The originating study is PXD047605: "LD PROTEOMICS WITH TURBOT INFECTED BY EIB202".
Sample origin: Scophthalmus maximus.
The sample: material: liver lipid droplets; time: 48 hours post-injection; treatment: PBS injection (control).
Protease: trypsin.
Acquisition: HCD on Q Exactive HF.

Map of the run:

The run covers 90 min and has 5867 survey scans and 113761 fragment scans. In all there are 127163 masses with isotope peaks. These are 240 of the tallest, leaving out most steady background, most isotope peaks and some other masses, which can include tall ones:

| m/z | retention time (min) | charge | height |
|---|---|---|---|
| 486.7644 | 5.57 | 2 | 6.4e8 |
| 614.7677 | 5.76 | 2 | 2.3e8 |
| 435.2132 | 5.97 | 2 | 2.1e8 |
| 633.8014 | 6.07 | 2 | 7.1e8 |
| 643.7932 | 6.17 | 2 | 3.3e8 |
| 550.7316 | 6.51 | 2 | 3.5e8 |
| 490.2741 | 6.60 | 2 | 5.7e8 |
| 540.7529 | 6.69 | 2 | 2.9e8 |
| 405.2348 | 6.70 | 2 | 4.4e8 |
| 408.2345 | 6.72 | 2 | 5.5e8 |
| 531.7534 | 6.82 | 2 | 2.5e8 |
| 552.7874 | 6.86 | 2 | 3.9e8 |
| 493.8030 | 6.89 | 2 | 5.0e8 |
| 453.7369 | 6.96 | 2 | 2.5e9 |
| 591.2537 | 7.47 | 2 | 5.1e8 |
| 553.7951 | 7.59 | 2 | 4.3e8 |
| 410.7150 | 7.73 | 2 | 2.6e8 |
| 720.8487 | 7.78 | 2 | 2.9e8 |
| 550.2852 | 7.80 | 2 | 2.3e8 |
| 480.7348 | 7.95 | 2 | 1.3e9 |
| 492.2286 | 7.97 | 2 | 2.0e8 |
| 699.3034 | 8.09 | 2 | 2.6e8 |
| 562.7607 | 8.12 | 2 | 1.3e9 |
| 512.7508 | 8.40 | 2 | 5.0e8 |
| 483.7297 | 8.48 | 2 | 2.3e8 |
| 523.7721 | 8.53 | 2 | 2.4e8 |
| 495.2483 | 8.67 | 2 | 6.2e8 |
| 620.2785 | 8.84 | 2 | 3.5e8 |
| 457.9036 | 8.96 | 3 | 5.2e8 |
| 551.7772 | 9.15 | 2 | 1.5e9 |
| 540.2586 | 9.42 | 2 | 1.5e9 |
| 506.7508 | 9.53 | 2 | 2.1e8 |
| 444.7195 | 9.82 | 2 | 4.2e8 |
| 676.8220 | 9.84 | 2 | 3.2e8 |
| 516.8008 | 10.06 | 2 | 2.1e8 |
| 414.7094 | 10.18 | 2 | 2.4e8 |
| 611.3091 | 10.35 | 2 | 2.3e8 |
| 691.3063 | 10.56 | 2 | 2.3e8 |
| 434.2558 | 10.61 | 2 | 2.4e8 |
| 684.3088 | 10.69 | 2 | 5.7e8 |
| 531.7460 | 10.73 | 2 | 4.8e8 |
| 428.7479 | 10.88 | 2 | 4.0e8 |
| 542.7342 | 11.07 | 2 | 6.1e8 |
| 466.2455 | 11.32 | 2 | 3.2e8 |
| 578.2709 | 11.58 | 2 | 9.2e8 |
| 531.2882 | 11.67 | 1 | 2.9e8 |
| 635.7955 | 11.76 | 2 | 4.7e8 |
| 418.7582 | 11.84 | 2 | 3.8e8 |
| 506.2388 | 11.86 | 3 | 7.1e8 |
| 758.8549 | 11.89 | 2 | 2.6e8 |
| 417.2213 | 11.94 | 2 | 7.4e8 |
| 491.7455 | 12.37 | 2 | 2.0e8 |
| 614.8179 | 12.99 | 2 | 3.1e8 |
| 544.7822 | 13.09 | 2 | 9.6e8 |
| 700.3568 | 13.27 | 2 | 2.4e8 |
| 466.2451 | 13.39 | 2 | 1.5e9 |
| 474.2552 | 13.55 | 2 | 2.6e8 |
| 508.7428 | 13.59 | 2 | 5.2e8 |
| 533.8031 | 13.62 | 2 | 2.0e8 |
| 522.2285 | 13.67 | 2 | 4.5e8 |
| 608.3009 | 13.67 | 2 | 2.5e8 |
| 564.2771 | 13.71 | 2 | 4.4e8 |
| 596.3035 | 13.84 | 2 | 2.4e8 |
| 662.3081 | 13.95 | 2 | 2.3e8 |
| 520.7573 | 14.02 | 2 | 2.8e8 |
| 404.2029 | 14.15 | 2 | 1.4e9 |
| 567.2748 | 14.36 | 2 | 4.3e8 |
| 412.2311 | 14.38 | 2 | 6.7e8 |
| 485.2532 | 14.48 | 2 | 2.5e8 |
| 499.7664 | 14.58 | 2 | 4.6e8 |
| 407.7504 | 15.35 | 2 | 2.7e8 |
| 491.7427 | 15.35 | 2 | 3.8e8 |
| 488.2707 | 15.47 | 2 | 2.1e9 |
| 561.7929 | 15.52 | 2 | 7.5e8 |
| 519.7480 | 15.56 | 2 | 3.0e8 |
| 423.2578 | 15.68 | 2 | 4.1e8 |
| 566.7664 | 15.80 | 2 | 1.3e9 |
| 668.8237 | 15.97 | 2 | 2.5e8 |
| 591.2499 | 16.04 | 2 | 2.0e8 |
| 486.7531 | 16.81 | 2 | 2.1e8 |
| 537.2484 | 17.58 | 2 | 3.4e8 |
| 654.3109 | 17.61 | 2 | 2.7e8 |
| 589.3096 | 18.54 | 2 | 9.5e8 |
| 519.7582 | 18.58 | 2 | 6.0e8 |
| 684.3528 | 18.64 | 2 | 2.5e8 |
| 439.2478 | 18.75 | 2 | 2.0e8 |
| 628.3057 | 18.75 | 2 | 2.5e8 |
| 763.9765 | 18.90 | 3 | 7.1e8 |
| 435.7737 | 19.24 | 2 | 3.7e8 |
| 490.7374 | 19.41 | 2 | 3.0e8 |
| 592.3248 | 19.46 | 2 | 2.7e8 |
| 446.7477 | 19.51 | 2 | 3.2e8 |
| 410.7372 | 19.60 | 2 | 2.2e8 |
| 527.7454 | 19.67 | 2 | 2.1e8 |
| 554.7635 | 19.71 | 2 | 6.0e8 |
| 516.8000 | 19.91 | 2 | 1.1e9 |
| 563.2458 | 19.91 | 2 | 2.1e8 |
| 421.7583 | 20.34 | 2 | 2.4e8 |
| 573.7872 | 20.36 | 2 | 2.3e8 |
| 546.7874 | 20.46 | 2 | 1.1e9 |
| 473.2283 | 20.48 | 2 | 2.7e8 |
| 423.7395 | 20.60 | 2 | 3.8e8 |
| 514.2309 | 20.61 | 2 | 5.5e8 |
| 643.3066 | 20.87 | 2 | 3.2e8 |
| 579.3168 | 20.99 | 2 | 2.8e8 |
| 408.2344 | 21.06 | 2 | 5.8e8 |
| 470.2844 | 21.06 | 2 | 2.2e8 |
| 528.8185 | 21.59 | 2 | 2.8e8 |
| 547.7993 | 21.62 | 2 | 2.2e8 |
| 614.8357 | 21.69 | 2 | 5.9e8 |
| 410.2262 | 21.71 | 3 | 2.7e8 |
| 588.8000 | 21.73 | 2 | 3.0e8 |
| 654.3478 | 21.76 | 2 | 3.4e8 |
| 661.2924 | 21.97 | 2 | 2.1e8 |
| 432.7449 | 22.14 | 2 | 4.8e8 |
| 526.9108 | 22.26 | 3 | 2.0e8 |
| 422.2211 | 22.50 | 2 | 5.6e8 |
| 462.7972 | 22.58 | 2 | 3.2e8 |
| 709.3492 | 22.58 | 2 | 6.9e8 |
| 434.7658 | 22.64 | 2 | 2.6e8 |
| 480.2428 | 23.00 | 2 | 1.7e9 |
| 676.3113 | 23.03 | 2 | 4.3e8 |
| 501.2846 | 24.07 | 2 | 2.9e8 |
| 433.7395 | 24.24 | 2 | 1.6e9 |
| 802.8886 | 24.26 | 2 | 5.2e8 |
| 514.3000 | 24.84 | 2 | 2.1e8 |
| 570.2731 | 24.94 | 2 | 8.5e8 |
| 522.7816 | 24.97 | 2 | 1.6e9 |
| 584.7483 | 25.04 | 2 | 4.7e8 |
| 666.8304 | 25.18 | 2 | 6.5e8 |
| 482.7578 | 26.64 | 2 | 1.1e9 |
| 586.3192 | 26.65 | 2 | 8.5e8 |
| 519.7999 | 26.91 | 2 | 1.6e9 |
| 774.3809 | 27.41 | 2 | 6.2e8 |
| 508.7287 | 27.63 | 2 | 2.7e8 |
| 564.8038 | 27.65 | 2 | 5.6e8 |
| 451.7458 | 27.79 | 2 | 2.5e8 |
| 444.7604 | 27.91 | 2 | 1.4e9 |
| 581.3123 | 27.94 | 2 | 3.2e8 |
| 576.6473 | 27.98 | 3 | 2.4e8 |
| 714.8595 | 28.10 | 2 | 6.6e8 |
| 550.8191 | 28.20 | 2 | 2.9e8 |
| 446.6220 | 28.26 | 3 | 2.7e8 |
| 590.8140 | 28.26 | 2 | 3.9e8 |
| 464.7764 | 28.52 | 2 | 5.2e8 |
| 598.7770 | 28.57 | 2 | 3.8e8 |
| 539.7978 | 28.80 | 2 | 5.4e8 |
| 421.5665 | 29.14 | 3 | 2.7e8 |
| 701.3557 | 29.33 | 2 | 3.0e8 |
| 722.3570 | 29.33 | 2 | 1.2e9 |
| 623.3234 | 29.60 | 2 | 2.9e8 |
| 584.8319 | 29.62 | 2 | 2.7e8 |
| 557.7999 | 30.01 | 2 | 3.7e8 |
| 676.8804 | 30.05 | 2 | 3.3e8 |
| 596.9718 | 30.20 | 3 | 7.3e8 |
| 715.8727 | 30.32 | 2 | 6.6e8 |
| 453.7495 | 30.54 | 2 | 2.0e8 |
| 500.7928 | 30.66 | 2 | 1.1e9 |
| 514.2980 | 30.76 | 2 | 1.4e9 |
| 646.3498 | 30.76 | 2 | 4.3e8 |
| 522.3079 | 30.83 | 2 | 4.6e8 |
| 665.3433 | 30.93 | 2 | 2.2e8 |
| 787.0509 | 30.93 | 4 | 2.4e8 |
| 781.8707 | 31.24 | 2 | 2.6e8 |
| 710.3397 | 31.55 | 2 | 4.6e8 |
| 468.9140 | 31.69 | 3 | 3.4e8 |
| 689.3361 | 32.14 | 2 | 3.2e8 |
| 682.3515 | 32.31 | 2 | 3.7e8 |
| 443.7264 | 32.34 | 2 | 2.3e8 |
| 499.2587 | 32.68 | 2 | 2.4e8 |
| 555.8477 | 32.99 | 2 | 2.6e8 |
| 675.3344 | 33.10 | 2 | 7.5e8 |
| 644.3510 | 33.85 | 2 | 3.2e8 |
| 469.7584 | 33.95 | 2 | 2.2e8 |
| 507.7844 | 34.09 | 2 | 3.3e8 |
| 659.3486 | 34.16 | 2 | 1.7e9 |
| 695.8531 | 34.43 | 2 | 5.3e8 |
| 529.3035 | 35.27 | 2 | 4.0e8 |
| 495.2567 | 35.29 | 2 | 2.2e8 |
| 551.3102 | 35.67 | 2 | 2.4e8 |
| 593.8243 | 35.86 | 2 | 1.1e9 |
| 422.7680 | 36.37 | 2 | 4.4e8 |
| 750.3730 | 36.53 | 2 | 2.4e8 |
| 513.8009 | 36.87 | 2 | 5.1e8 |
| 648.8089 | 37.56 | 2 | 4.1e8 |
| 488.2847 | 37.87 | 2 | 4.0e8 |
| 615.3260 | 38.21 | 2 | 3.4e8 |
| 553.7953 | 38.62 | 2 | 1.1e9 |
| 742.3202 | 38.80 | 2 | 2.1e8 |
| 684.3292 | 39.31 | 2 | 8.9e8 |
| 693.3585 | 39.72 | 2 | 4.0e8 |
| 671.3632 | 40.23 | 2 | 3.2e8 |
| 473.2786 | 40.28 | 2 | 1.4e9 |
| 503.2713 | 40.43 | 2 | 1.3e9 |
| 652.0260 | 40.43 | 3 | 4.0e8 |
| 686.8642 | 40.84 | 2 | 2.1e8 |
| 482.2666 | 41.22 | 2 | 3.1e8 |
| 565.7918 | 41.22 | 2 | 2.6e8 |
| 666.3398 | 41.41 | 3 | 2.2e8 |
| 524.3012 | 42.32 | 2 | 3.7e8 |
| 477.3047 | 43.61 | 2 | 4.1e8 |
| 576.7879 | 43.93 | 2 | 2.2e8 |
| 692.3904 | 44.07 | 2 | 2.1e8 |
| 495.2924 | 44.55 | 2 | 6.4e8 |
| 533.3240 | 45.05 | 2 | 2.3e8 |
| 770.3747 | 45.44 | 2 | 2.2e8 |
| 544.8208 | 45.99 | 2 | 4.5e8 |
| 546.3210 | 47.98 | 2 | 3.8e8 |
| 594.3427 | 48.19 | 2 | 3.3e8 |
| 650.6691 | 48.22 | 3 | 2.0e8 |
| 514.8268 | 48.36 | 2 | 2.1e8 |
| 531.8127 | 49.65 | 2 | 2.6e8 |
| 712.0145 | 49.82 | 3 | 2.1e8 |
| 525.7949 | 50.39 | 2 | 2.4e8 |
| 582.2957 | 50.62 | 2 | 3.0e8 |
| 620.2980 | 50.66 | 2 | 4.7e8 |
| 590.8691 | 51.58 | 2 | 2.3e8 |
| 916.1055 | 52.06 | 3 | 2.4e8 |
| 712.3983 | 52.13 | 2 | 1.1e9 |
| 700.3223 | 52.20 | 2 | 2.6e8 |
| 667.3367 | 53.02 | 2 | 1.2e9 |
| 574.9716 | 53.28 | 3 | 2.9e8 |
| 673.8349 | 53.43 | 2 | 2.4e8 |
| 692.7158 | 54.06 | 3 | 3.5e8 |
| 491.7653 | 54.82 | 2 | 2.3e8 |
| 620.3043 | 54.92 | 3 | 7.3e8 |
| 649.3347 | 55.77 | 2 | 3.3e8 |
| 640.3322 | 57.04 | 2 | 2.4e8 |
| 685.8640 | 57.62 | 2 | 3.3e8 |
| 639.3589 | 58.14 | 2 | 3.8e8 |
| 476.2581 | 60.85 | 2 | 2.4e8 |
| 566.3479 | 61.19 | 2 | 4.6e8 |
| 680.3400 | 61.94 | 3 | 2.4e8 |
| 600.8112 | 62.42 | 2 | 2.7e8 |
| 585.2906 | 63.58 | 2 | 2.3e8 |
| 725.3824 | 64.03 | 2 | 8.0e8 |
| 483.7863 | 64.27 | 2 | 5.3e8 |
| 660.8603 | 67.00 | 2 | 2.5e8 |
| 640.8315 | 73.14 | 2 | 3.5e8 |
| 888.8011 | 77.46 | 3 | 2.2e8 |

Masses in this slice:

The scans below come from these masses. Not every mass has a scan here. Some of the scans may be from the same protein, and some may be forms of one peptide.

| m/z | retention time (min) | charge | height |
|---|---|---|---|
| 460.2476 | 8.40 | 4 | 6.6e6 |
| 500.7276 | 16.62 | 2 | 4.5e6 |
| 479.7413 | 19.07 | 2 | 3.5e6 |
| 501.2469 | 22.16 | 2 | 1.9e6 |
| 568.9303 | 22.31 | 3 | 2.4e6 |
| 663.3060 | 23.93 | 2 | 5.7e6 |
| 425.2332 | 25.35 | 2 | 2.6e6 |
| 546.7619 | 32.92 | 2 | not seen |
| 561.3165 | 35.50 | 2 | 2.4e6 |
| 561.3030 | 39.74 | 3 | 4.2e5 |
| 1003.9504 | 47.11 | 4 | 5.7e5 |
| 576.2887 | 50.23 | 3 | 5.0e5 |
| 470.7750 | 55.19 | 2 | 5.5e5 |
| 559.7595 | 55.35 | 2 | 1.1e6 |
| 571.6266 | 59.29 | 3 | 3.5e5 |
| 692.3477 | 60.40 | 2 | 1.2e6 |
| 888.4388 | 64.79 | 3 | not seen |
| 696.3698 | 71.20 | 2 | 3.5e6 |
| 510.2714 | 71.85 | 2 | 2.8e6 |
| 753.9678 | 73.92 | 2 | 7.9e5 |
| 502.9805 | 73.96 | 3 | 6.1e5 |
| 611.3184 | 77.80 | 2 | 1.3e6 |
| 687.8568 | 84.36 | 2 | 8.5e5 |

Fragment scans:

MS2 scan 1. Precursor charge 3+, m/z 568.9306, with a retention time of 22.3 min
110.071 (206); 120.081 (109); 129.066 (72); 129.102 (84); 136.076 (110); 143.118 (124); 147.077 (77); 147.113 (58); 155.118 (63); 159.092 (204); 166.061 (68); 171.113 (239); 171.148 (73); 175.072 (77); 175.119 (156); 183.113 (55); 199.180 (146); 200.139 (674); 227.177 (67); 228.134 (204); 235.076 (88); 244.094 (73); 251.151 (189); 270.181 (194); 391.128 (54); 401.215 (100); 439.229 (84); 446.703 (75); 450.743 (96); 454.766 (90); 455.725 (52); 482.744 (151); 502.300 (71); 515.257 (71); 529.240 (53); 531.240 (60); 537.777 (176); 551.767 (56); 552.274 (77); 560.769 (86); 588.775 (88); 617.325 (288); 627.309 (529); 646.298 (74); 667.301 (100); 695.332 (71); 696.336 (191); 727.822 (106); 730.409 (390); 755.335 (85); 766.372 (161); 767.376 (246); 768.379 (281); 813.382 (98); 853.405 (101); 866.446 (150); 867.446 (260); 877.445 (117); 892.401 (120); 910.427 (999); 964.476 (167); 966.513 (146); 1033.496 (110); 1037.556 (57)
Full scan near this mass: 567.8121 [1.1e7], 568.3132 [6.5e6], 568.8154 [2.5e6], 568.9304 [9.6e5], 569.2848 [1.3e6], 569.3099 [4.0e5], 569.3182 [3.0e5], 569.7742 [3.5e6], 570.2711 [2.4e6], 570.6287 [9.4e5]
Sequences that fit:
1. LHYDPEHWPEPER [0.99]
Peaks accounted for: [(110.071, "immonium H"), (136.076, "immonium Y"), (159.092, "immonium W"), (175.119, "y1"), (251.151, "b2"), (401.215, "y3"), (446.703, "b7++"), (529.240, "b4"), (531.240, "y8-H2O++"), (588.775, "y9++"), (627.309, "y5"), (727.822, "y11++"), (755.335, "b6"), (813.382, "y6"), (892.401, "b7")]

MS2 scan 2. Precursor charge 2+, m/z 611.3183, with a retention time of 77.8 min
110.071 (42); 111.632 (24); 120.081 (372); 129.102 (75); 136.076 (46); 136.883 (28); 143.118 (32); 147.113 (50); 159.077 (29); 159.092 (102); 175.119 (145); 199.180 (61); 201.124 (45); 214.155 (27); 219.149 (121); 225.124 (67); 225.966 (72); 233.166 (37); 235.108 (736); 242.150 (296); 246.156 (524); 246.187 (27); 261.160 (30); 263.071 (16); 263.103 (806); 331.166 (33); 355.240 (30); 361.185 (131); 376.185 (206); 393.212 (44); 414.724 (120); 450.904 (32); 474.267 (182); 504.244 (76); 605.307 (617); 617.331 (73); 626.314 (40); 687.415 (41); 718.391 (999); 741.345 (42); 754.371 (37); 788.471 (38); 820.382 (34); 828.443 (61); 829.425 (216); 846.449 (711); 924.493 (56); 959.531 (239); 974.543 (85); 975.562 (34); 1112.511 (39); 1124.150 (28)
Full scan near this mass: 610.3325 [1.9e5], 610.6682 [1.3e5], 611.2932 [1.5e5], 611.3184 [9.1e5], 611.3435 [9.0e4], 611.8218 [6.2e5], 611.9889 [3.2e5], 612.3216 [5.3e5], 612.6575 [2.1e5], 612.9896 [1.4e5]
Sequences that fit:
1. DFLQLMLDAR [0.99]
Peaks accounted for: [(120.081, "immonium F"), (175.119, "y1"), (214.155, "int LQ-CO"), (233.166, "int FL-CO"), (235.108, "a2"), (242.150, "int LQ"), (246.156, "y2"), (261.160, "int FL"), (263.103, "b2"), (361.185, "y3"), (376.185, "b3"), (414.724, "y7-H2O++"), (474.267, "y4"), (504.244, "b4"), (605.307, "y5"), (617.331, "b5"), (718.391, "y6"), (828.443, "y7-H2O"), (829.425, "y7-NH3"), (846.449, "y7"), (959.531, "y8")]

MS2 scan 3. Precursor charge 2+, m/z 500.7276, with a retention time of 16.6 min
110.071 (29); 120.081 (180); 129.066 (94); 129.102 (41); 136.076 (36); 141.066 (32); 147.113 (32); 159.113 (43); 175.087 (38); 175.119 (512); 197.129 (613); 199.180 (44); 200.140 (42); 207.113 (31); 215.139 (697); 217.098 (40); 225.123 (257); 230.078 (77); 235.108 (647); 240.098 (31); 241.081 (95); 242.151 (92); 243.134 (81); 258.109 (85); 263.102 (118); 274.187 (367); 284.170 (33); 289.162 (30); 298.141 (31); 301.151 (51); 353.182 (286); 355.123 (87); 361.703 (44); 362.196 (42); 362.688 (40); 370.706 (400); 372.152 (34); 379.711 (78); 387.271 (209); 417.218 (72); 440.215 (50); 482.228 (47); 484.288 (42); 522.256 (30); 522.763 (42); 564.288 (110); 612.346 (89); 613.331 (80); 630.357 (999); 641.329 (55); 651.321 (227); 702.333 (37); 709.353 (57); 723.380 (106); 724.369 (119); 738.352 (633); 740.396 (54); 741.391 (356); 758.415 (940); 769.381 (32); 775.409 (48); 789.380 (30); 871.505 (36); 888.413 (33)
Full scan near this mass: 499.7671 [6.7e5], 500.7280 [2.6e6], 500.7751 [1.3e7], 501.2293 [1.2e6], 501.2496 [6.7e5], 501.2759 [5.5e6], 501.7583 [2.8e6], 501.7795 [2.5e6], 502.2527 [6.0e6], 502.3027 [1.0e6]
Sequences that fit:
1. DFSSFQNR [0.99]
Peaks accounted for: [(120.081, "immonium F"), (175.119, "y1"), (235.108, "a2"), (263.102, "b2"), (289.162, "y2"), (417.218, "y3"), (564.288, "y4"), (651.321, "y5"), (738.352, "y6")]

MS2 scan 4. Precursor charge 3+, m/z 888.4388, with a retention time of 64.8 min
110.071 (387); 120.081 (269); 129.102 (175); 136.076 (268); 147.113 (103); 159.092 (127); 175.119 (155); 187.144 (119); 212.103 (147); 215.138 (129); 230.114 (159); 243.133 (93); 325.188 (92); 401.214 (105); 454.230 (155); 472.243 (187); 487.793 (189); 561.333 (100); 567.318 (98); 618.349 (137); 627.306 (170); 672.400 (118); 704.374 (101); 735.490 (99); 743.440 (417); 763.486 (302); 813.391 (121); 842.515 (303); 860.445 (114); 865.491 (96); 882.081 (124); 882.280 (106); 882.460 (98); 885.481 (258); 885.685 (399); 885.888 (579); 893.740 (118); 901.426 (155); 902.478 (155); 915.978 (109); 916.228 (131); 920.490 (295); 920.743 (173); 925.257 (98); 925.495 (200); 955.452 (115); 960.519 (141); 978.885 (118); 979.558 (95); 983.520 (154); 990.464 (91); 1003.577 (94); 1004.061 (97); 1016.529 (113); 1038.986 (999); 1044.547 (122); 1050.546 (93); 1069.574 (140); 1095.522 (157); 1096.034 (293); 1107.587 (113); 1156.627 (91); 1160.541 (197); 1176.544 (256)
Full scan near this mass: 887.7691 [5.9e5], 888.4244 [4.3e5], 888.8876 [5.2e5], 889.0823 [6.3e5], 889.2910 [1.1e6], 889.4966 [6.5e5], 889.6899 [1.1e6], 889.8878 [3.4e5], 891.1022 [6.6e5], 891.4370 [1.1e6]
Sequences that fit:
1. GATLEIPAGFLHYDPEHWPEPER selected as M+2 [0.90]
Peaks accounted for: [(110.071, "immonium H"), (120.081, "immonium F"), (136.076, "immonium Y"), (159.092, "immonium W"), (175.119, "y1"), (212.103, "b3-H2O"), (230.114, "b3"), (325.188, "b4-H2O"), (401.214, "y3"), (454.230, "b5-H2O"), (472.243, "b5"), (567.318, "b6-H2O"), (627.306, "y5"), (813.391, "y6"), (882.081, "prec-NH3+++"), (990.464, "y16++"), (1038.986, "y17++"), (1095.522, "y18++"), (1176.544, "y9")]

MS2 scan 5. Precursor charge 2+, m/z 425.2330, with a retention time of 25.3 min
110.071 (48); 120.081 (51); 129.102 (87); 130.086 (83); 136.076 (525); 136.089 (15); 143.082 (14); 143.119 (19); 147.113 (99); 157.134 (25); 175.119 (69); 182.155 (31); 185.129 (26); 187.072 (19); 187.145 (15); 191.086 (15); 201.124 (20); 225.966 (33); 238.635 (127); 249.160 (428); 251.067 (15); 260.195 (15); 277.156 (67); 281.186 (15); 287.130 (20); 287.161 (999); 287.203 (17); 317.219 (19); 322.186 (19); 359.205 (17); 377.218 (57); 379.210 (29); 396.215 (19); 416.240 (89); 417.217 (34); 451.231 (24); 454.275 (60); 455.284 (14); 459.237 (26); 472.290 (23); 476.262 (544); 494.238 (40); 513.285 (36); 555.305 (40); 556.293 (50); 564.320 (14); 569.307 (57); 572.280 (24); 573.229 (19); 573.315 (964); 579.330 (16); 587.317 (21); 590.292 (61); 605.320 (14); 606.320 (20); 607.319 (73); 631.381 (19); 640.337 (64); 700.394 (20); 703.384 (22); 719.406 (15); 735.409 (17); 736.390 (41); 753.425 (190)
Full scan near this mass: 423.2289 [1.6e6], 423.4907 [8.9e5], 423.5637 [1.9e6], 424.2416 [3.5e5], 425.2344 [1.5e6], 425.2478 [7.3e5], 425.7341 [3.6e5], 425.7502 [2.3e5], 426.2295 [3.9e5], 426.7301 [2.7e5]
Sequences that fit:
1. LYPPGFR [0.99]
Peaks accounted for: [(120.081, "immonium F"), (136.076, "immonium Y"), (175.119, "y1"), (238.635, "y4++"), (249.160, "a2"), (277.156, "b2"), (287.161, "y5++"), (322.186, "y2"), (379.210, "y3"), (459.237, "y4-NH3"), (476.262, "y4"), (556.293, "y5-NH3"), (573.315, "y5")]

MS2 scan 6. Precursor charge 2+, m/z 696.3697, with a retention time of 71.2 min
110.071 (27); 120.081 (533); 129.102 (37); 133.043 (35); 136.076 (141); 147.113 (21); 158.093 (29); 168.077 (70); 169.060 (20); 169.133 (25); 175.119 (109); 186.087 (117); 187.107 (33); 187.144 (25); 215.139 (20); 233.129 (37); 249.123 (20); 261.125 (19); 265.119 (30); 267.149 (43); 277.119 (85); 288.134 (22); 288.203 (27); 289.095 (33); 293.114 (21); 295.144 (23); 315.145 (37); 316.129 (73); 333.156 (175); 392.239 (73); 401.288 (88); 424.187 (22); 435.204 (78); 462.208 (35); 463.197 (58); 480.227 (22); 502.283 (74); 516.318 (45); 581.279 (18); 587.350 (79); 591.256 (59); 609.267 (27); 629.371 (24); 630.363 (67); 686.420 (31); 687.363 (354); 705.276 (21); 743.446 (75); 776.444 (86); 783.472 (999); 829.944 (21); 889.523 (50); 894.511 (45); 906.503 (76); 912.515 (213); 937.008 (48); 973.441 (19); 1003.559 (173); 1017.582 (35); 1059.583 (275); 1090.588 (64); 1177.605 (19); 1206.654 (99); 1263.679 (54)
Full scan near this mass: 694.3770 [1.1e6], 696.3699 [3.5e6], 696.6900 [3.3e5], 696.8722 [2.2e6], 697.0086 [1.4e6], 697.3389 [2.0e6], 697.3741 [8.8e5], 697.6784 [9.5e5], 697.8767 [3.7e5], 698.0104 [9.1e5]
Sequences that fit:
1. QGFFEPVADLIR [0.99]
Peaks accounted for: [(120.081, "immonium F"), (158.093, "a2"), (168.077, "b2-H2O"), (169.060, "b2-NH3"), (175.119, "y1"), (186.087, "b2"), (249.123, "int FE-CO"), (267.149, "int FF-CO"), (277.119, "int FE"), (288.203, "y2"), (295.144, "int FF"), (315.145, "b3-H2O"), (316.129, "b3-NH3"), (333.156, "b3"), (392.239, "y7++"), (401.288, "y3"), (424.187, "int FFE"), (463.197, "b4-NH3"), (480.227, "b4"), (516.318, "y4"), (587.350, "y5"), (591.256, "b5-H2O"), (609.267, "b5"), (686.420, "y6"), (687.363, "prec-H2O++"), (783.472, "y7"), (894.511, "y8-H2O"), (912.515, "y8"), (973.441, "b9-H2O"), (1059.583, "y9"), (1206.654, "y10"), (1263.679, "y11")]
Likely also present: YEEDVSYLSPYLNEVIR, 3+, precursor 697.01. Ions: b2 293.114, y6 743.446, y7 906.503, y8 1003.559, y9 1090.588

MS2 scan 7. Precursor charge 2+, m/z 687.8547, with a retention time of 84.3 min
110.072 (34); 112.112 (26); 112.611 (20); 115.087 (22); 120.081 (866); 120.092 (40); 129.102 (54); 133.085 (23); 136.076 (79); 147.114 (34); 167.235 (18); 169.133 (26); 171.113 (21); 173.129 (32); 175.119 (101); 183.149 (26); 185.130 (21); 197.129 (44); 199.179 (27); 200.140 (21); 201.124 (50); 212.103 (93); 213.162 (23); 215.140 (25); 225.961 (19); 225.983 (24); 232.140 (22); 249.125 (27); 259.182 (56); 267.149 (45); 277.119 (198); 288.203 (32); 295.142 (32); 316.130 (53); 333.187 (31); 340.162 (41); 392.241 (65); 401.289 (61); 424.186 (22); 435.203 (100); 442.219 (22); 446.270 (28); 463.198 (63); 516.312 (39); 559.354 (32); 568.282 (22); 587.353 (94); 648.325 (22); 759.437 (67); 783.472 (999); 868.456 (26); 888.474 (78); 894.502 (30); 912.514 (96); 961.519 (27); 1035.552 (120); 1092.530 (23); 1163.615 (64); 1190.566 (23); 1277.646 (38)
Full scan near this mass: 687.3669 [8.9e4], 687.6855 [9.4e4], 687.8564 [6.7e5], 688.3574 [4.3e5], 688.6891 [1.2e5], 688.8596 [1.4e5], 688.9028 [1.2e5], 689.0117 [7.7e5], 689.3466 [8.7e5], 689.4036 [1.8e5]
Relative to scan 6, this peptide measures about 17.03 Da lighter. Recurring here: that scan's y1, y2, y3, y4, y5, y7, y7++ and y8. Shifted by that mass: that scan's b3 to 316.130, b4 to 463.198.
Sequences that fit:
1. [Gln->pyro-Glu]-QGFFEPVADLIR [0.99]
Peaks accounted for: [(120.081, "immonium F"), (169.133, "int PV-CO"), (171.113, "int VA"), (175.119, "y1"), (197.129, "int PV"), (249.125, "int FE-CO"), (267.149, "int FF-CO"), (277.119, "int FE"), (288.203, "y2"), (295.142, "int FF"), (316.130, "b3"), (392.241, "y7++"), (401.289, "y3"), (424.186, "int FFE"), (435.203, "a4"), (463.198, "b4"), (516.312, "y4"), (587.353, "y5"), (783.472, "y7"), (894.502, "y8-H2O"), (912.514, "y8")]

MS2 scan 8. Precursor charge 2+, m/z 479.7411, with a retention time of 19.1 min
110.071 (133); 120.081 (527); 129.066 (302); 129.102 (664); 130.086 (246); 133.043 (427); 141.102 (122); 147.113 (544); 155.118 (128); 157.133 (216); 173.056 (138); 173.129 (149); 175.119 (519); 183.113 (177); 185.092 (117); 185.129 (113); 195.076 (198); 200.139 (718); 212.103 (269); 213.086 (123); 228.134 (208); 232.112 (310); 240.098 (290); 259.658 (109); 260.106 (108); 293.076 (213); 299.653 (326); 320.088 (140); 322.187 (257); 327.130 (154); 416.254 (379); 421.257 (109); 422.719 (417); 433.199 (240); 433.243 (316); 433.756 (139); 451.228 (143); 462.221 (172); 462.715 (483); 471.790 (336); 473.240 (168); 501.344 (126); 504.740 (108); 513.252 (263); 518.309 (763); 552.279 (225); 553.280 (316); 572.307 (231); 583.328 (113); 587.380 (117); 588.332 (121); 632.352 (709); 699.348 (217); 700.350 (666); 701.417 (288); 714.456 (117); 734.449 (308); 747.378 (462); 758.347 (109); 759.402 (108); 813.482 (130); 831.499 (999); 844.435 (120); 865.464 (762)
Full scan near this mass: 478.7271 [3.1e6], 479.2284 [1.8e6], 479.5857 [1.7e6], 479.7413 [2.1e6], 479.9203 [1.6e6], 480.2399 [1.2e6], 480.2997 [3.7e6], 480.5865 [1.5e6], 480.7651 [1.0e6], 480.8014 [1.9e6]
Sequences that fit:
1. NPDNPFVR [0.99]
Peaks accounted for: [(120.081, "immonium F"), (175.119, "y1"), (195.076, "b2-NH3"), (212.103, "b2"), (259.658, "y4++"), (327.130, "b3"), (421.257, "y3"), (422.719, "y7++"), (518.309, "y4"), (632.352, "y5"), (747.378, "y6"), (844.435, "y7")]

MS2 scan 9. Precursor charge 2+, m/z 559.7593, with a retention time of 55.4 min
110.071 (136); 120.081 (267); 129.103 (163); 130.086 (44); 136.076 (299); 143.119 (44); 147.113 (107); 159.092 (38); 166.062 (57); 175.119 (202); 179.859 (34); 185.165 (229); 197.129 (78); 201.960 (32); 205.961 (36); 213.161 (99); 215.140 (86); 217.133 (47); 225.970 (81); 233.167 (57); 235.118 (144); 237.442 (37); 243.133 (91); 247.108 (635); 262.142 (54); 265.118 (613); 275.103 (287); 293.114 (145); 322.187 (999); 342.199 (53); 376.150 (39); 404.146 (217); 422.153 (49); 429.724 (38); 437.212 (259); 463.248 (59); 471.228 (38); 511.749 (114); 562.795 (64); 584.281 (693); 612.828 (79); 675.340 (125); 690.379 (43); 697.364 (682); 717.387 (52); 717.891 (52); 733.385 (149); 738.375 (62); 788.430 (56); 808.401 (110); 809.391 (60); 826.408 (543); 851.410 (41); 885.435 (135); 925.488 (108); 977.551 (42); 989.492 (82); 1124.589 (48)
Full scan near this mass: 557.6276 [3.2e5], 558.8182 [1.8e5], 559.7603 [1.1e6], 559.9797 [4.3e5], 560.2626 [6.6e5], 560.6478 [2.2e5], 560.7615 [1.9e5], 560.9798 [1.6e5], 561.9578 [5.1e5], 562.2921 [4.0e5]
Sequences that fit:
1. EYELFDFR [0.99]
Peaks accounted for: [(120.081, "immonium F"), (136.076, "immonium Y"), (175.119, "y1"), (215.140, "int EL-CO"), (243.133, "int EL"), (265.118, "a2"), (275.103, "b2-H2O"), (293.114, "b2"), (322.187, "y2"), (404.146, "b3-H2O"), (422.153, "b3"), (437.212, "y3"), (584.281, "y4"), (697.364, "y5"), (808.401, "y6-H2O"), (809.391, "y6-NH3"), (826.408, "y6")]

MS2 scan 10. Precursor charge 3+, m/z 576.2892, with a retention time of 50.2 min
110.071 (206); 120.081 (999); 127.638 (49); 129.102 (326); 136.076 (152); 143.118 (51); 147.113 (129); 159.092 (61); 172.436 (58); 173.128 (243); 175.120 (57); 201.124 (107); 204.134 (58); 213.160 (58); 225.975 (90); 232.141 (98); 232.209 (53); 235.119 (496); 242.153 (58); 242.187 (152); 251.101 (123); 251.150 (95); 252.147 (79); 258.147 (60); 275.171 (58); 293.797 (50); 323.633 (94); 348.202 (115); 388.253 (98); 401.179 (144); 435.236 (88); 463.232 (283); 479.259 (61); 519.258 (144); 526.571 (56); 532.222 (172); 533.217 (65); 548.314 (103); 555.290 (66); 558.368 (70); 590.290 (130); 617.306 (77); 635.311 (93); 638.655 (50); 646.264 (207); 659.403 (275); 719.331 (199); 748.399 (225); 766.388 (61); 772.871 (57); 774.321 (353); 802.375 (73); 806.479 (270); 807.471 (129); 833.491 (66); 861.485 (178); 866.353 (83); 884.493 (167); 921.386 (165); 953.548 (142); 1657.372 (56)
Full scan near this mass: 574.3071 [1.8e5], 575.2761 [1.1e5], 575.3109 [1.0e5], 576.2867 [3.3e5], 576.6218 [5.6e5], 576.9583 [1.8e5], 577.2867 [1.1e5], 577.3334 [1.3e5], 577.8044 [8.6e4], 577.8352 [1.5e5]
Sequences that fit:
1. RDEMNQFFTGIIQK [0.99]
Peaks accounted for: [(120.081, "immonium F"), (129.102, "y1-H2O"), (147.113, "y1"), (258.147, "y2-NH3"), (275.171, "y2"), (323.633, "b5++"), (388.253, "y3"), (401.179, "b3"), (532.222, "b4"), (558.368, "y5"), (646.264, "b5"), (659.403, "y6"), (774.321, "b6"), (806.479, "y7"), (921.386, "b7"), (953.548, "y8")]

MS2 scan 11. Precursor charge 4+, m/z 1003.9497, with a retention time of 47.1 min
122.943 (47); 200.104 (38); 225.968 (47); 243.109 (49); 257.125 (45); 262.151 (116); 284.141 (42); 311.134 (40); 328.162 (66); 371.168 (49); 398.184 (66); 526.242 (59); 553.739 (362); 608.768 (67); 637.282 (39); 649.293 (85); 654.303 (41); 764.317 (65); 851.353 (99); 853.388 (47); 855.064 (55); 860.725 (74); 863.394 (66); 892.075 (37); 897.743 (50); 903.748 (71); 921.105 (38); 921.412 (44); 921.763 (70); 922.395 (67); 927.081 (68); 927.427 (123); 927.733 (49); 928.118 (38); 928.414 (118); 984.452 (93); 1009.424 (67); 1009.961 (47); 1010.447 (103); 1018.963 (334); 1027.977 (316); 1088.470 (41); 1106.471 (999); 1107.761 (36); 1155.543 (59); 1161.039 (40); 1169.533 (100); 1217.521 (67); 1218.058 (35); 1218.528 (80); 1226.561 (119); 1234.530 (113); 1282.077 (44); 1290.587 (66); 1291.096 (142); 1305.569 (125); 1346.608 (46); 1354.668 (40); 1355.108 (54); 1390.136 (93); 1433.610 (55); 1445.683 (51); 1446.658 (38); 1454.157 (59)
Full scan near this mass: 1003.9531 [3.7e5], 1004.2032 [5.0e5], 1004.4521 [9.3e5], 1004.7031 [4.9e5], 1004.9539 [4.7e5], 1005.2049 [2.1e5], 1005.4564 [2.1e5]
Sequences that fit:
1. ESVSLEHFDTLNHTDELSPWNQQAQPSASDQGSDSR [0.90]
Peaks accounted for: [(200.104, "int QA"), (243.109, "int NQ"), (257.125, "int QQ"), (262.151, "y2"), (284.141, "int PW"), (328.162, "int QQA"), (371.168, "int NQQ"), (398.184, "int PWN"), (526.242, "int PWNQ"), (553.739, "y11++"), (608.768, "y12-H2O++"), (649.293, "y6"), (654.303, "int PWNQQ"), (764.317, "y7"), (851.353, "y8"), (860.725, "b22+++"), (863.394, "b15++"), (922.395, "y9"), (927.081, "b24+++"), (984.452, "b17++"), (1009.424, "y10"), (1018.963, "b18-H2O++"), (1027.977, "b18++"), (1088.470, "y11-H2O"), (1106.471, "y11"), (1161.039, "b20-NH3++"), (1169.533, "b20++"), (1217.521, "y12-NH3"), (1218.058, "b21-NH3++"), (1218.528, "y12-NH3 isotope"), (1226.561, "b21++"), (1234.530, "y12"), (1282.077, "b22-NH3++"), (1290.587, "b22++"), (1291.096, "b22++ isotope"), (1305.569, "y13"), (1390.136, "b24++"), (1433.610, "y14"), (1454.157, "b25++")]

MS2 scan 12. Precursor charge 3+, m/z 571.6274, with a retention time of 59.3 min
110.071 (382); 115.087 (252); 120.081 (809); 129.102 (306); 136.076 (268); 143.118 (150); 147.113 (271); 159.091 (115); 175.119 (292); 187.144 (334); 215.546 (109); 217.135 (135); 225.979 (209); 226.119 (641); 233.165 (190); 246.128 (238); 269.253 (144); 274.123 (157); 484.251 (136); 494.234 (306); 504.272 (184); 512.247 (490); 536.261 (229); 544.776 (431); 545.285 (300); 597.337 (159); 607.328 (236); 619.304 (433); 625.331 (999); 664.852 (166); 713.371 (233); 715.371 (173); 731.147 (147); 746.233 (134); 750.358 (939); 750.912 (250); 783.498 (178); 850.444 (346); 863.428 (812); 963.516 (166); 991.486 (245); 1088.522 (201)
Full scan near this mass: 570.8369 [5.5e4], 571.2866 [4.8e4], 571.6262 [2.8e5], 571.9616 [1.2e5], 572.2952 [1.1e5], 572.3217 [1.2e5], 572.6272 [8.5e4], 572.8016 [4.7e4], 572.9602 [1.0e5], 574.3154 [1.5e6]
Sequences that fit:
1. HSSSILPQLMDELSR [0.99]
Peaks accounted for: [(110.071, "immonium H"), (175.119, "y1"), (226.119, "int PQ"), (484.251, "a5"), (494.234, "b5-H2O"), (504.272, "y4"), (512.247, "b5"), (536.261, "y9-NH3++"), (544.776, "y9++"), (597.337, "a6"), (607.328, "b6-H2O"), (619.304, "y5"), (625.331, "b6"), (850.444, "b8"), (863.428, "y7"), (963.516, "b9"), (991.486, "y8")]

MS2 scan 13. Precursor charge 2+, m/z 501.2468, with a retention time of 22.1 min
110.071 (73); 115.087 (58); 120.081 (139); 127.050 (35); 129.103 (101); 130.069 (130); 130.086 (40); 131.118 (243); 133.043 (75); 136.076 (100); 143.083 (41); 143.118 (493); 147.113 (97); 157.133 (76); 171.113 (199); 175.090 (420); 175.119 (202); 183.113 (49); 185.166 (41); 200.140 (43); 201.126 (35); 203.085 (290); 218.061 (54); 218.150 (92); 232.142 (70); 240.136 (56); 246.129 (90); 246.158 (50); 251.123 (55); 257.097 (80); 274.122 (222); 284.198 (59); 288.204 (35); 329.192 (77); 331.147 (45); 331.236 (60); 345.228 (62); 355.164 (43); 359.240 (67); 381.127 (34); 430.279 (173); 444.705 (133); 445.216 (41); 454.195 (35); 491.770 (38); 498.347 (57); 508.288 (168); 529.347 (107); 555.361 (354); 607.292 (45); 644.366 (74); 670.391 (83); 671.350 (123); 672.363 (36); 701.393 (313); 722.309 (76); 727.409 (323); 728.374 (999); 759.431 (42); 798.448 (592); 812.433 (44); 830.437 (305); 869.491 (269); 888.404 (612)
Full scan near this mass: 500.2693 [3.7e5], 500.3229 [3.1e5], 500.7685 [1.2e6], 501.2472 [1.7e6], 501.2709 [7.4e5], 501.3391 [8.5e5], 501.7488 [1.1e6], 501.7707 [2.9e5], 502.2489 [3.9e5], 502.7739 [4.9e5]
Sequences that fit:
1. IC[Carbamidomethyl]GYYLGR [0.99]
Peaks accounted for: [(133.043, "immonium C(cam)"), (136.076, "immonium Y"), (175.119, "y1"), (232.142, "y2"), (246.129, "a2"), (274.122, "b2"), (331.147, "b3"), (345.228, "y3"), (444.705, "y7++"), (508.288, "y4"), (671.350, "y5"), (728.374, "y6"), (888.404, "y7")]
Likely also present: GLEGDVAIAR, 2+, precursor 500.77. Ions: b2 171.113, y2 246.158, y3 359.240, y4 430.279, y5 529.347, y7 701.393, y8 830.437

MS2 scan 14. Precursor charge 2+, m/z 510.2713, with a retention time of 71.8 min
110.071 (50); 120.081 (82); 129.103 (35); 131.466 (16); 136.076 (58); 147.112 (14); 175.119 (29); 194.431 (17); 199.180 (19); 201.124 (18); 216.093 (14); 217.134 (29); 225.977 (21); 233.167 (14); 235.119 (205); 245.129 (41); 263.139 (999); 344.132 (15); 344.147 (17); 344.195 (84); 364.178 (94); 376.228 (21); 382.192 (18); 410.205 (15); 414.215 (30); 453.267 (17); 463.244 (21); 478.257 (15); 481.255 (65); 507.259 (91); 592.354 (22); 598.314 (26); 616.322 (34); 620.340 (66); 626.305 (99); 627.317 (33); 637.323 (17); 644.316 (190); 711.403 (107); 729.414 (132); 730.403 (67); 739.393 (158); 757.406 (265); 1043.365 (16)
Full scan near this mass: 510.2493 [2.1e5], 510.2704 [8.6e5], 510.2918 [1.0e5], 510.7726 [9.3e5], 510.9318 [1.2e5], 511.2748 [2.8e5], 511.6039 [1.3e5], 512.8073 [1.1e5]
Sequences that fit:
1. HPFVYLPF [0.98]
Peaks accounted for: [(110.071, "immonium H"), (120.081, "immonium F"), (136.076, "immonium Y"), (235.119, "b2"), (245.129, "y2-H2O"), (263.139, "y2"), (344.195, "int PFV"), (364.178, "b3-H2O"), (376.228, "y3"), (382.192, "b3"), (410.205, "int FVY"), (463.244, "b4-H2O"), (481.255, "b4"), (507.259, "int PFVY"), (616.322, "a5"), (620.340, "int PFVYL"), (626.305, "b5-H2O"), (644.316, "b5"), (739.393, "b6-H2O"), (757.406, "b6")]

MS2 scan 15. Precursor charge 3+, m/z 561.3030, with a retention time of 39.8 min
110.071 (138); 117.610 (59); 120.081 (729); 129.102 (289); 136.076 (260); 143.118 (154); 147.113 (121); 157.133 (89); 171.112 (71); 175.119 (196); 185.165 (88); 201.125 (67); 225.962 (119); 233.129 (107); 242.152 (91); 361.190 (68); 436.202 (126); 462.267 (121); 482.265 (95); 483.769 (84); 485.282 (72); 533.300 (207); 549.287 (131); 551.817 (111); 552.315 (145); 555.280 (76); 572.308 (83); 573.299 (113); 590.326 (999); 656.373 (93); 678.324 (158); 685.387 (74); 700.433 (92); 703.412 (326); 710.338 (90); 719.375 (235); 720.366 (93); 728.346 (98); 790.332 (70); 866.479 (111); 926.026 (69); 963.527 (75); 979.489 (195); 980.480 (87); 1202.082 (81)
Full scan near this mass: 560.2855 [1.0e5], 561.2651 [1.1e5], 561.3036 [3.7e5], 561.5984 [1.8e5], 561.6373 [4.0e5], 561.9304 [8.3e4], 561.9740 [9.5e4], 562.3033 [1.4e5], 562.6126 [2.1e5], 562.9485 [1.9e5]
Sequences that fit:
1. LKDSQFPYLGASSLR [0.98]
Peaks accounted for: [(120.081, "immonium F"), (136.076, "immonium Y"), (143.118, "int LG-CO"), (171.112, "int LG"), (175.119, "y1"), (201.125, "int SL"), (242.152, "int LGA"), (462.267, "y4"), (482.265, "y9++"), (533.300, "y5"), (555.280, "b5-NH3"), (572.308, "b5"), (573.299, "y6-NH3"), (590.326, "y6"), (703.412, "y7"), (719.375, "b6"), (866.479, "y8"), (963.527, "y9"), (979.489, "b8")]

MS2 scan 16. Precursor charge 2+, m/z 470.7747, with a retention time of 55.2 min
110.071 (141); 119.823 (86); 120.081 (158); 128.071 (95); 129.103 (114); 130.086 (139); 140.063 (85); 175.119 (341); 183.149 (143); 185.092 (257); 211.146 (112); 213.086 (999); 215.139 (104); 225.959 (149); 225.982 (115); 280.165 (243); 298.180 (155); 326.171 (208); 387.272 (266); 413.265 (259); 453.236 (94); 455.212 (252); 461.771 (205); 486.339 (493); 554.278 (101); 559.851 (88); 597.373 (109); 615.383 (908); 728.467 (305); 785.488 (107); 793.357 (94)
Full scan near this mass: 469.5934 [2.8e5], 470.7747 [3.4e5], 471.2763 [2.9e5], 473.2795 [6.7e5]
Sequences that fit: unidentified

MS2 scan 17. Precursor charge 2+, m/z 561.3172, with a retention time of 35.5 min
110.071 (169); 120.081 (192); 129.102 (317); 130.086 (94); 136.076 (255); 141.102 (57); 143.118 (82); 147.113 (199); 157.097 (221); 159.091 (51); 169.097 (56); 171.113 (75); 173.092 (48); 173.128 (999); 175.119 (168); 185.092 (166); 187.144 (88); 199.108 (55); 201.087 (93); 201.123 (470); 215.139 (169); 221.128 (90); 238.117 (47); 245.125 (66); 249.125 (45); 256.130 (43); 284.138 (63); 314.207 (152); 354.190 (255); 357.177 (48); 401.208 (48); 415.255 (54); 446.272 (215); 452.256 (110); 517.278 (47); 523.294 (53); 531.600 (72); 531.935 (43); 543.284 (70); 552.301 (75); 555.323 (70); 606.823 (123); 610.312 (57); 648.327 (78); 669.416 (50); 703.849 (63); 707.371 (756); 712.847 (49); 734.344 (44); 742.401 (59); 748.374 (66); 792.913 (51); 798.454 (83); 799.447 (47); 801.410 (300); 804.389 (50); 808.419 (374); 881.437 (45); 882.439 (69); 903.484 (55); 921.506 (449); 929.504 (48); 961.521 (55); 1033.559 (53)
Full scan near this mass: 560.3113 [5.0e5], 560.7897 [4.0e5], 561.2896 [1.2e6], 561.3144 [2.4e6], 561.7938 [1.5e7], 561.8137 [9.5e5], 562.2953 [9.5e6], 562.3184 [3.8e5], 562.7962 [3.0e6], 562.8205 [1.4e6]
Sequences that fit:
1. SILTPSFSAAK [0.90]
Peaks accounted for: [(120.081, "immonium F"), (129.102, "y1-H2O"), (130.086, "y1-NH3"), (147.113, "y1"), (157.097, "int PS-CO"), (171.113, "int TP-CO"), (173.128, "a2"), (185.092, "int PS"), (187.144, "int LT-CO"), (199.108, "int TP"), (201.123, "b2"), (215.139, "int LT"), (314.207, "b3"), (354.190, "y7++"), (415.255, "b4"), (707.371, "y7"), (808.419, "y8"), (903.484, "y9-H2O"), (921.506, "y9")]

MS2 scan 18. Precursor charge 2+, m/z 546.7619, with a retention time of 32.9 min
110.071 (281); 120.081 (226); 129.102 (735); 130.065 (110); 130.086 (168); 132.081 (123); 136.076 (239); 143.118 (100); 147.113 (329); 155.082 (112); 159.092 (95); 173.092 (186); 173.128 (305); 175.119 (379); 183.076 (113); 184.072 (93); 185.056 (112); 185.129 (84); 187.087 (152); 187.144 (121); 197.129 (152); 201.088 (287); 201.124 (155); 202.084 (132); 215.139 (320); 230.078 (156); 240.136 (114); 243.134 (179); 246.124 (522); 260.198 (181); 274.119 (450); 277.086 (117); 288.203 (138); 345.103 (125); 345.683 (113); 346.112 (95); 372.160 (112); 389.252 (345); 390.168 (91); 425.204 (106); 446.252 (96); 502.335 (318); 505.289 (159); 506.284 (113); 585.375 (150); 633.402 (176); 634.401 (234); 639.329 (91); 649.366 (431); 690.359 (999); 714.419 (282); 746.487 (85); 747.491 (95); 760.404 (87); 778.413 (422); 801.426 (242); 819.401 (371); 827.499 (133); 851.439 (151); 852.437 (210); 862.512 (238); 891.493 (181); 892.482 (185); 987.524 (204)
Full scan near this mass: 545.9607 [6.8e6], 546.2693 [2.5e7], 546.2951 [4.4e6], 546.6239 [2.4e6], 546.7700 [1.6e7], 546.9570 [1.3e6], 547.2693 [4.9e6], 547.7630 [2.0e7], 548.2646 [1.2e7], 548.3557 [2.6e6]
Sequences that fit:
1. SWEPSMLSR [0.99]
Peaks accounted for: [(159.092, "immonium W"), (175.119, "y1"), (246.124, "a2"), (274.119, "b2"), (345.683, "y6++"), (690.359, "y6"), (819.401, "y7")]

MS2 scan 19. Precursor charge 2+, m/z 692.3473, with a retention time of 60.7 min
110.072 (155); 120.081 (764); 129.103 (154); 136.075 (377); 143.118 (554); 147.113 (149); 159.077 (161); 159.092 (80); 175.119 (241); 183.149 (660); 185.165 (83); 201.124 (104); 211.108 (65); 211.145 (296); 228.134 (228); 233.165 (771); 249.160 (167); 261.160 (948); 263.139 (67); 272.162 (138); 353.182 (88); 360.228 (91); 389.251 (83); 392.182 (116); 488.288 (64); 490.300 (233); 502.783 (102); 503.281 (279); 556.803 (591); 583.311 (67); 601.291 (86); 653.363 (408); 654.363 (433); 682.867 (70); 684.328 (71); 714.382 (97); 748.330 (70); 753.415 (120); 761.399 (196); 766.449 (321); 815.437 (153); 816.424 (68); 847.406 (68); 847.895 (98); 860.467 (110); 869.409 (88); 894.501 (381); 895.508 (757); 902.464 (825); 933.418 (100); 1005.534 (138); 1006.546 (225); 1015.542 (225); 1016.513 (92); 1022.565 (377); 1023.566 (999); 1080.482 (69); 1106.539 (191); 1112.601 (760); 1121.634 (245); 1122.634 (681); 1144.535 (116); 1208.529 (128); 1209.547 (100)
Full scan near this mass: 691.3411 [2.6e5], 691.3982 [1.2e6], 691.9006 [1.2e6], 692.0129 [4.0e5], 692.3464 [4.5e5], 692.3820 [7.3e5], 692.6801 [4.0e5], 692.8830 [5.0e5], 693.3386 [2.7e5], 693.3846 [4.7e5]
Sequences that fit:
1. YLDMVIC[Carbamidomethyl]EALR selected as M+1 [0.85]
Peaks accounted for: [(136.075, "immonium Y"), (175.119, "y1"), (249.160, "a2"), (392.182, "b3"), (488.288, "y4"), (761.399, "y6"), (860.467, "y7"), (1106.539, "y9")]

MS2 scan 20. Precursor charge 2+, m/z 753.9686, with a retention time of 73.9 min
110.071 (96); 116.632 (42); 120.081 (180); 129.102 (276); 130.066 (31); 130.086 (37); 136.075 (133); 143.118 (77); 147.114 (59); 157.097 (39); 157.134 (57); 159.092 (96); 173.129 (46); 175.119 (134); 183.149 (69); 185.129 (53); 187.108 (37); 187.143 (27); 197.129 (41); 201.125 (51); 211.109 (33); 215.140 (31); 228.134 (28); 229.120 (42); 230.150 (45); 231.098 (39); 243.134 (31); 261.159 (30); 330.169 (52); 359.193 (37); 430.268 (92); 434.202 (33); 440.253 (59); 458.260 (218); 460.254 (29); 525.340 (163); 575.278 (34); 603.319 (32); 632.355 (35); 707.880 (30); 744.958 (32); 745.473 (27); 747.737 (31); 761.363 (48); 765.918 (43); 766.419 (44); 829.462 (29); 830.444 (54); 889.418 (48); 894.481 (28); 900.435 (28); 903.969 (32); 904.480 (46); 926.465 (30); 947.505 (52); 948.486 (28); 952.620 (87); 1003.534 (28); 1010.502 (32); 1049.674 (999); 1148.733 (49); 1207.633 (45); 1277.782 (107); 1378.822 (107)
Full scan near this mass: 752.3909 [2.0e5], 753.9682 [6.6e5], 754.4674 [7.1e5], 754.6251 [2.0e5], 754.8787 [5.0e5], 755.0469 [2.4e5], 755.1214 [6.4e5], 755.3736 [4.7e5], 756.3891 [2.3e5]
Sequences that fit:
1. KTEVPPLLLILDR [0.99]
Peaks accounted for: [(175.119, "y1"), (197.129, "int VP"), (201.125, "int EV-CO"), (211.109, "int EV-H2O"), (229.120, "int EV"), (230.150, "b2"), (231.098, "int TE"), (330.169, "int TEV"), (359.193, "b3"), (430.268, "a4"), (440.253, "b4-H2O"), (458.260, "b4"), (525.340, "y9++"), (744.958, "prec-H2O++"), (952.620, "y8"), (1049.674, "y9"), (1148.733, "y10"), (1277.782, "y11"), (1378.822, "y12")]

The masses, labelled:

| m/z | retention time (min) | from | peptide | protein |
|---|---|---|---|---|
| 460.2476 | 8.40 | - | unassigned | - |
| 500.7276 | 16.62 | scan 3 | DFSSFQNR | Thromboxane-A synthase (A0A6A4T970) |
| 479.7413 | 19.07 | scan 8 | NPDNPFVR | Thromboxane-A synthase (A0A6A4T970) |
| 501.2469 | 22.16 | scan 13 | IC[Carbamidomethyl]GYYLGR | Thromboxane-A synthase (A0A6A4T970) |
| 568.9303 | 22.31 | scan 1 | LHYDPEHWPEPER | Thromboxane-A synthase (A0A6A4T970) |
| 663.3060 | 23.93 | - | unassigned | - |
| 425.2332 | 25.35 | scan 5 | LYPPGFR | Thromboxane-A synthase (A0A6A4T970) |
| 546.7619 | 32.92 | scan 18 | SWEPSMLSR | Vacuolar protein sorting-associated protein 45 (A0A2U9CZP1) |
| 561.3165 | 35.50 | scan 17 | SILTPSFSAAK | Thromboxane-A synthase (A0A6A4T970) |
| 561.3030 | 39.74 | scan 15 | LKDSQFPYLGASSLR | Vacuolar protein sorting-associated protein 45 (A0A2U9CZP1) |
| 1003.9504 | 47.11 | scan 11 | ESVSLEHFDTLNHTDELSPWNQQAQPSASDQGSDSR | Thromboxane-A synthase (A0A6A4T970) |
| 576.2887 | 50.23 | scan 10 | RDEMNQFFTGIIQK | Thromboxane-A synthase (A0A6A4T970) |
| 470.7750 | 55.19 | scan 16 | unassigned | - |
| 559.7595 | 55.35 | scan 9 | EYELFDFR | Vacuolar protein sorting-associated protein 45 (A0A2U9CZP1) |
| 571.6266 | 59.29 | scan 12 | HSSSILPQLMDELSR | Vacuolar protein sorting-associated protein 45 (A0A2U9CZP1) |
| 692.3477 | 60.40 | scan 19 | YLDMVIC[Carbamidomethyl]EALR selected as M+1 | Thromboxane-A synthase (A0A6A4T970) |
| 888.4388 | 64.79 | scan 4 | GATLEIPAGFLHYDPEHWPEPER selected as M+2 | Thromboxane-A synthase (A0A6A4T970) |
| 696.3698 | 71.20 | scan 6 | QGFFEPVADLIR | Thromboxane-A synthase (A0A6A4T970) |
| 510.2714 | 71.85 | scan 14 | HPFVYLPF | Thromboxane-A synthase (A0A6A4T970) |
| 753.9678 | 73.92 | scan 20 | KTEVPPLLLILDR | Vacuolar protein sorting-associated protein 45 (A0A2U9CZP1) |
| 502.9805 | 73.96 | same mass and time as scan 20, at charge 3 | KTEVPPLLLILDR | Vacuolar protein sorting-associated protein 45 (A0A2U9CZP1) |
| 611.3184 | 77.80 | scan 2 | DFLQLMLDAR | Thromboxane-A synthase (A0A6A4T970) |
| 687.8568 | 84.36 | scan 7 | [Gln->pyro-Glu]-QGFFEPVADLIR | Thromboxane-A synthase (A0A6A4T970) |

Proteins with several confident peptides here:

- Scans 1, 2, 3, 4, 5, 6, 7, 8, 10, 11, 13, 14, 17 and 19: 13 peptides of Thromboxane-A synthase (F2P81_007297, A0A6A4T970). These scans cover residues 70-81, 86-93, 112-119, 146-156, 213-220, 257-270, 286-295, 299-334, 414-431, 450-472 and 487-494 of its 567 residues.
- Scans 9, 12, 15, 18 and 20: 5 peptides of Vacuolar protein sorting-associated protein 45 (SMAX5B_003112, A0A2U9CZP1). These scans cover residues 149-157, 198-218, 398-412 and 482-496 of its 1225 residues.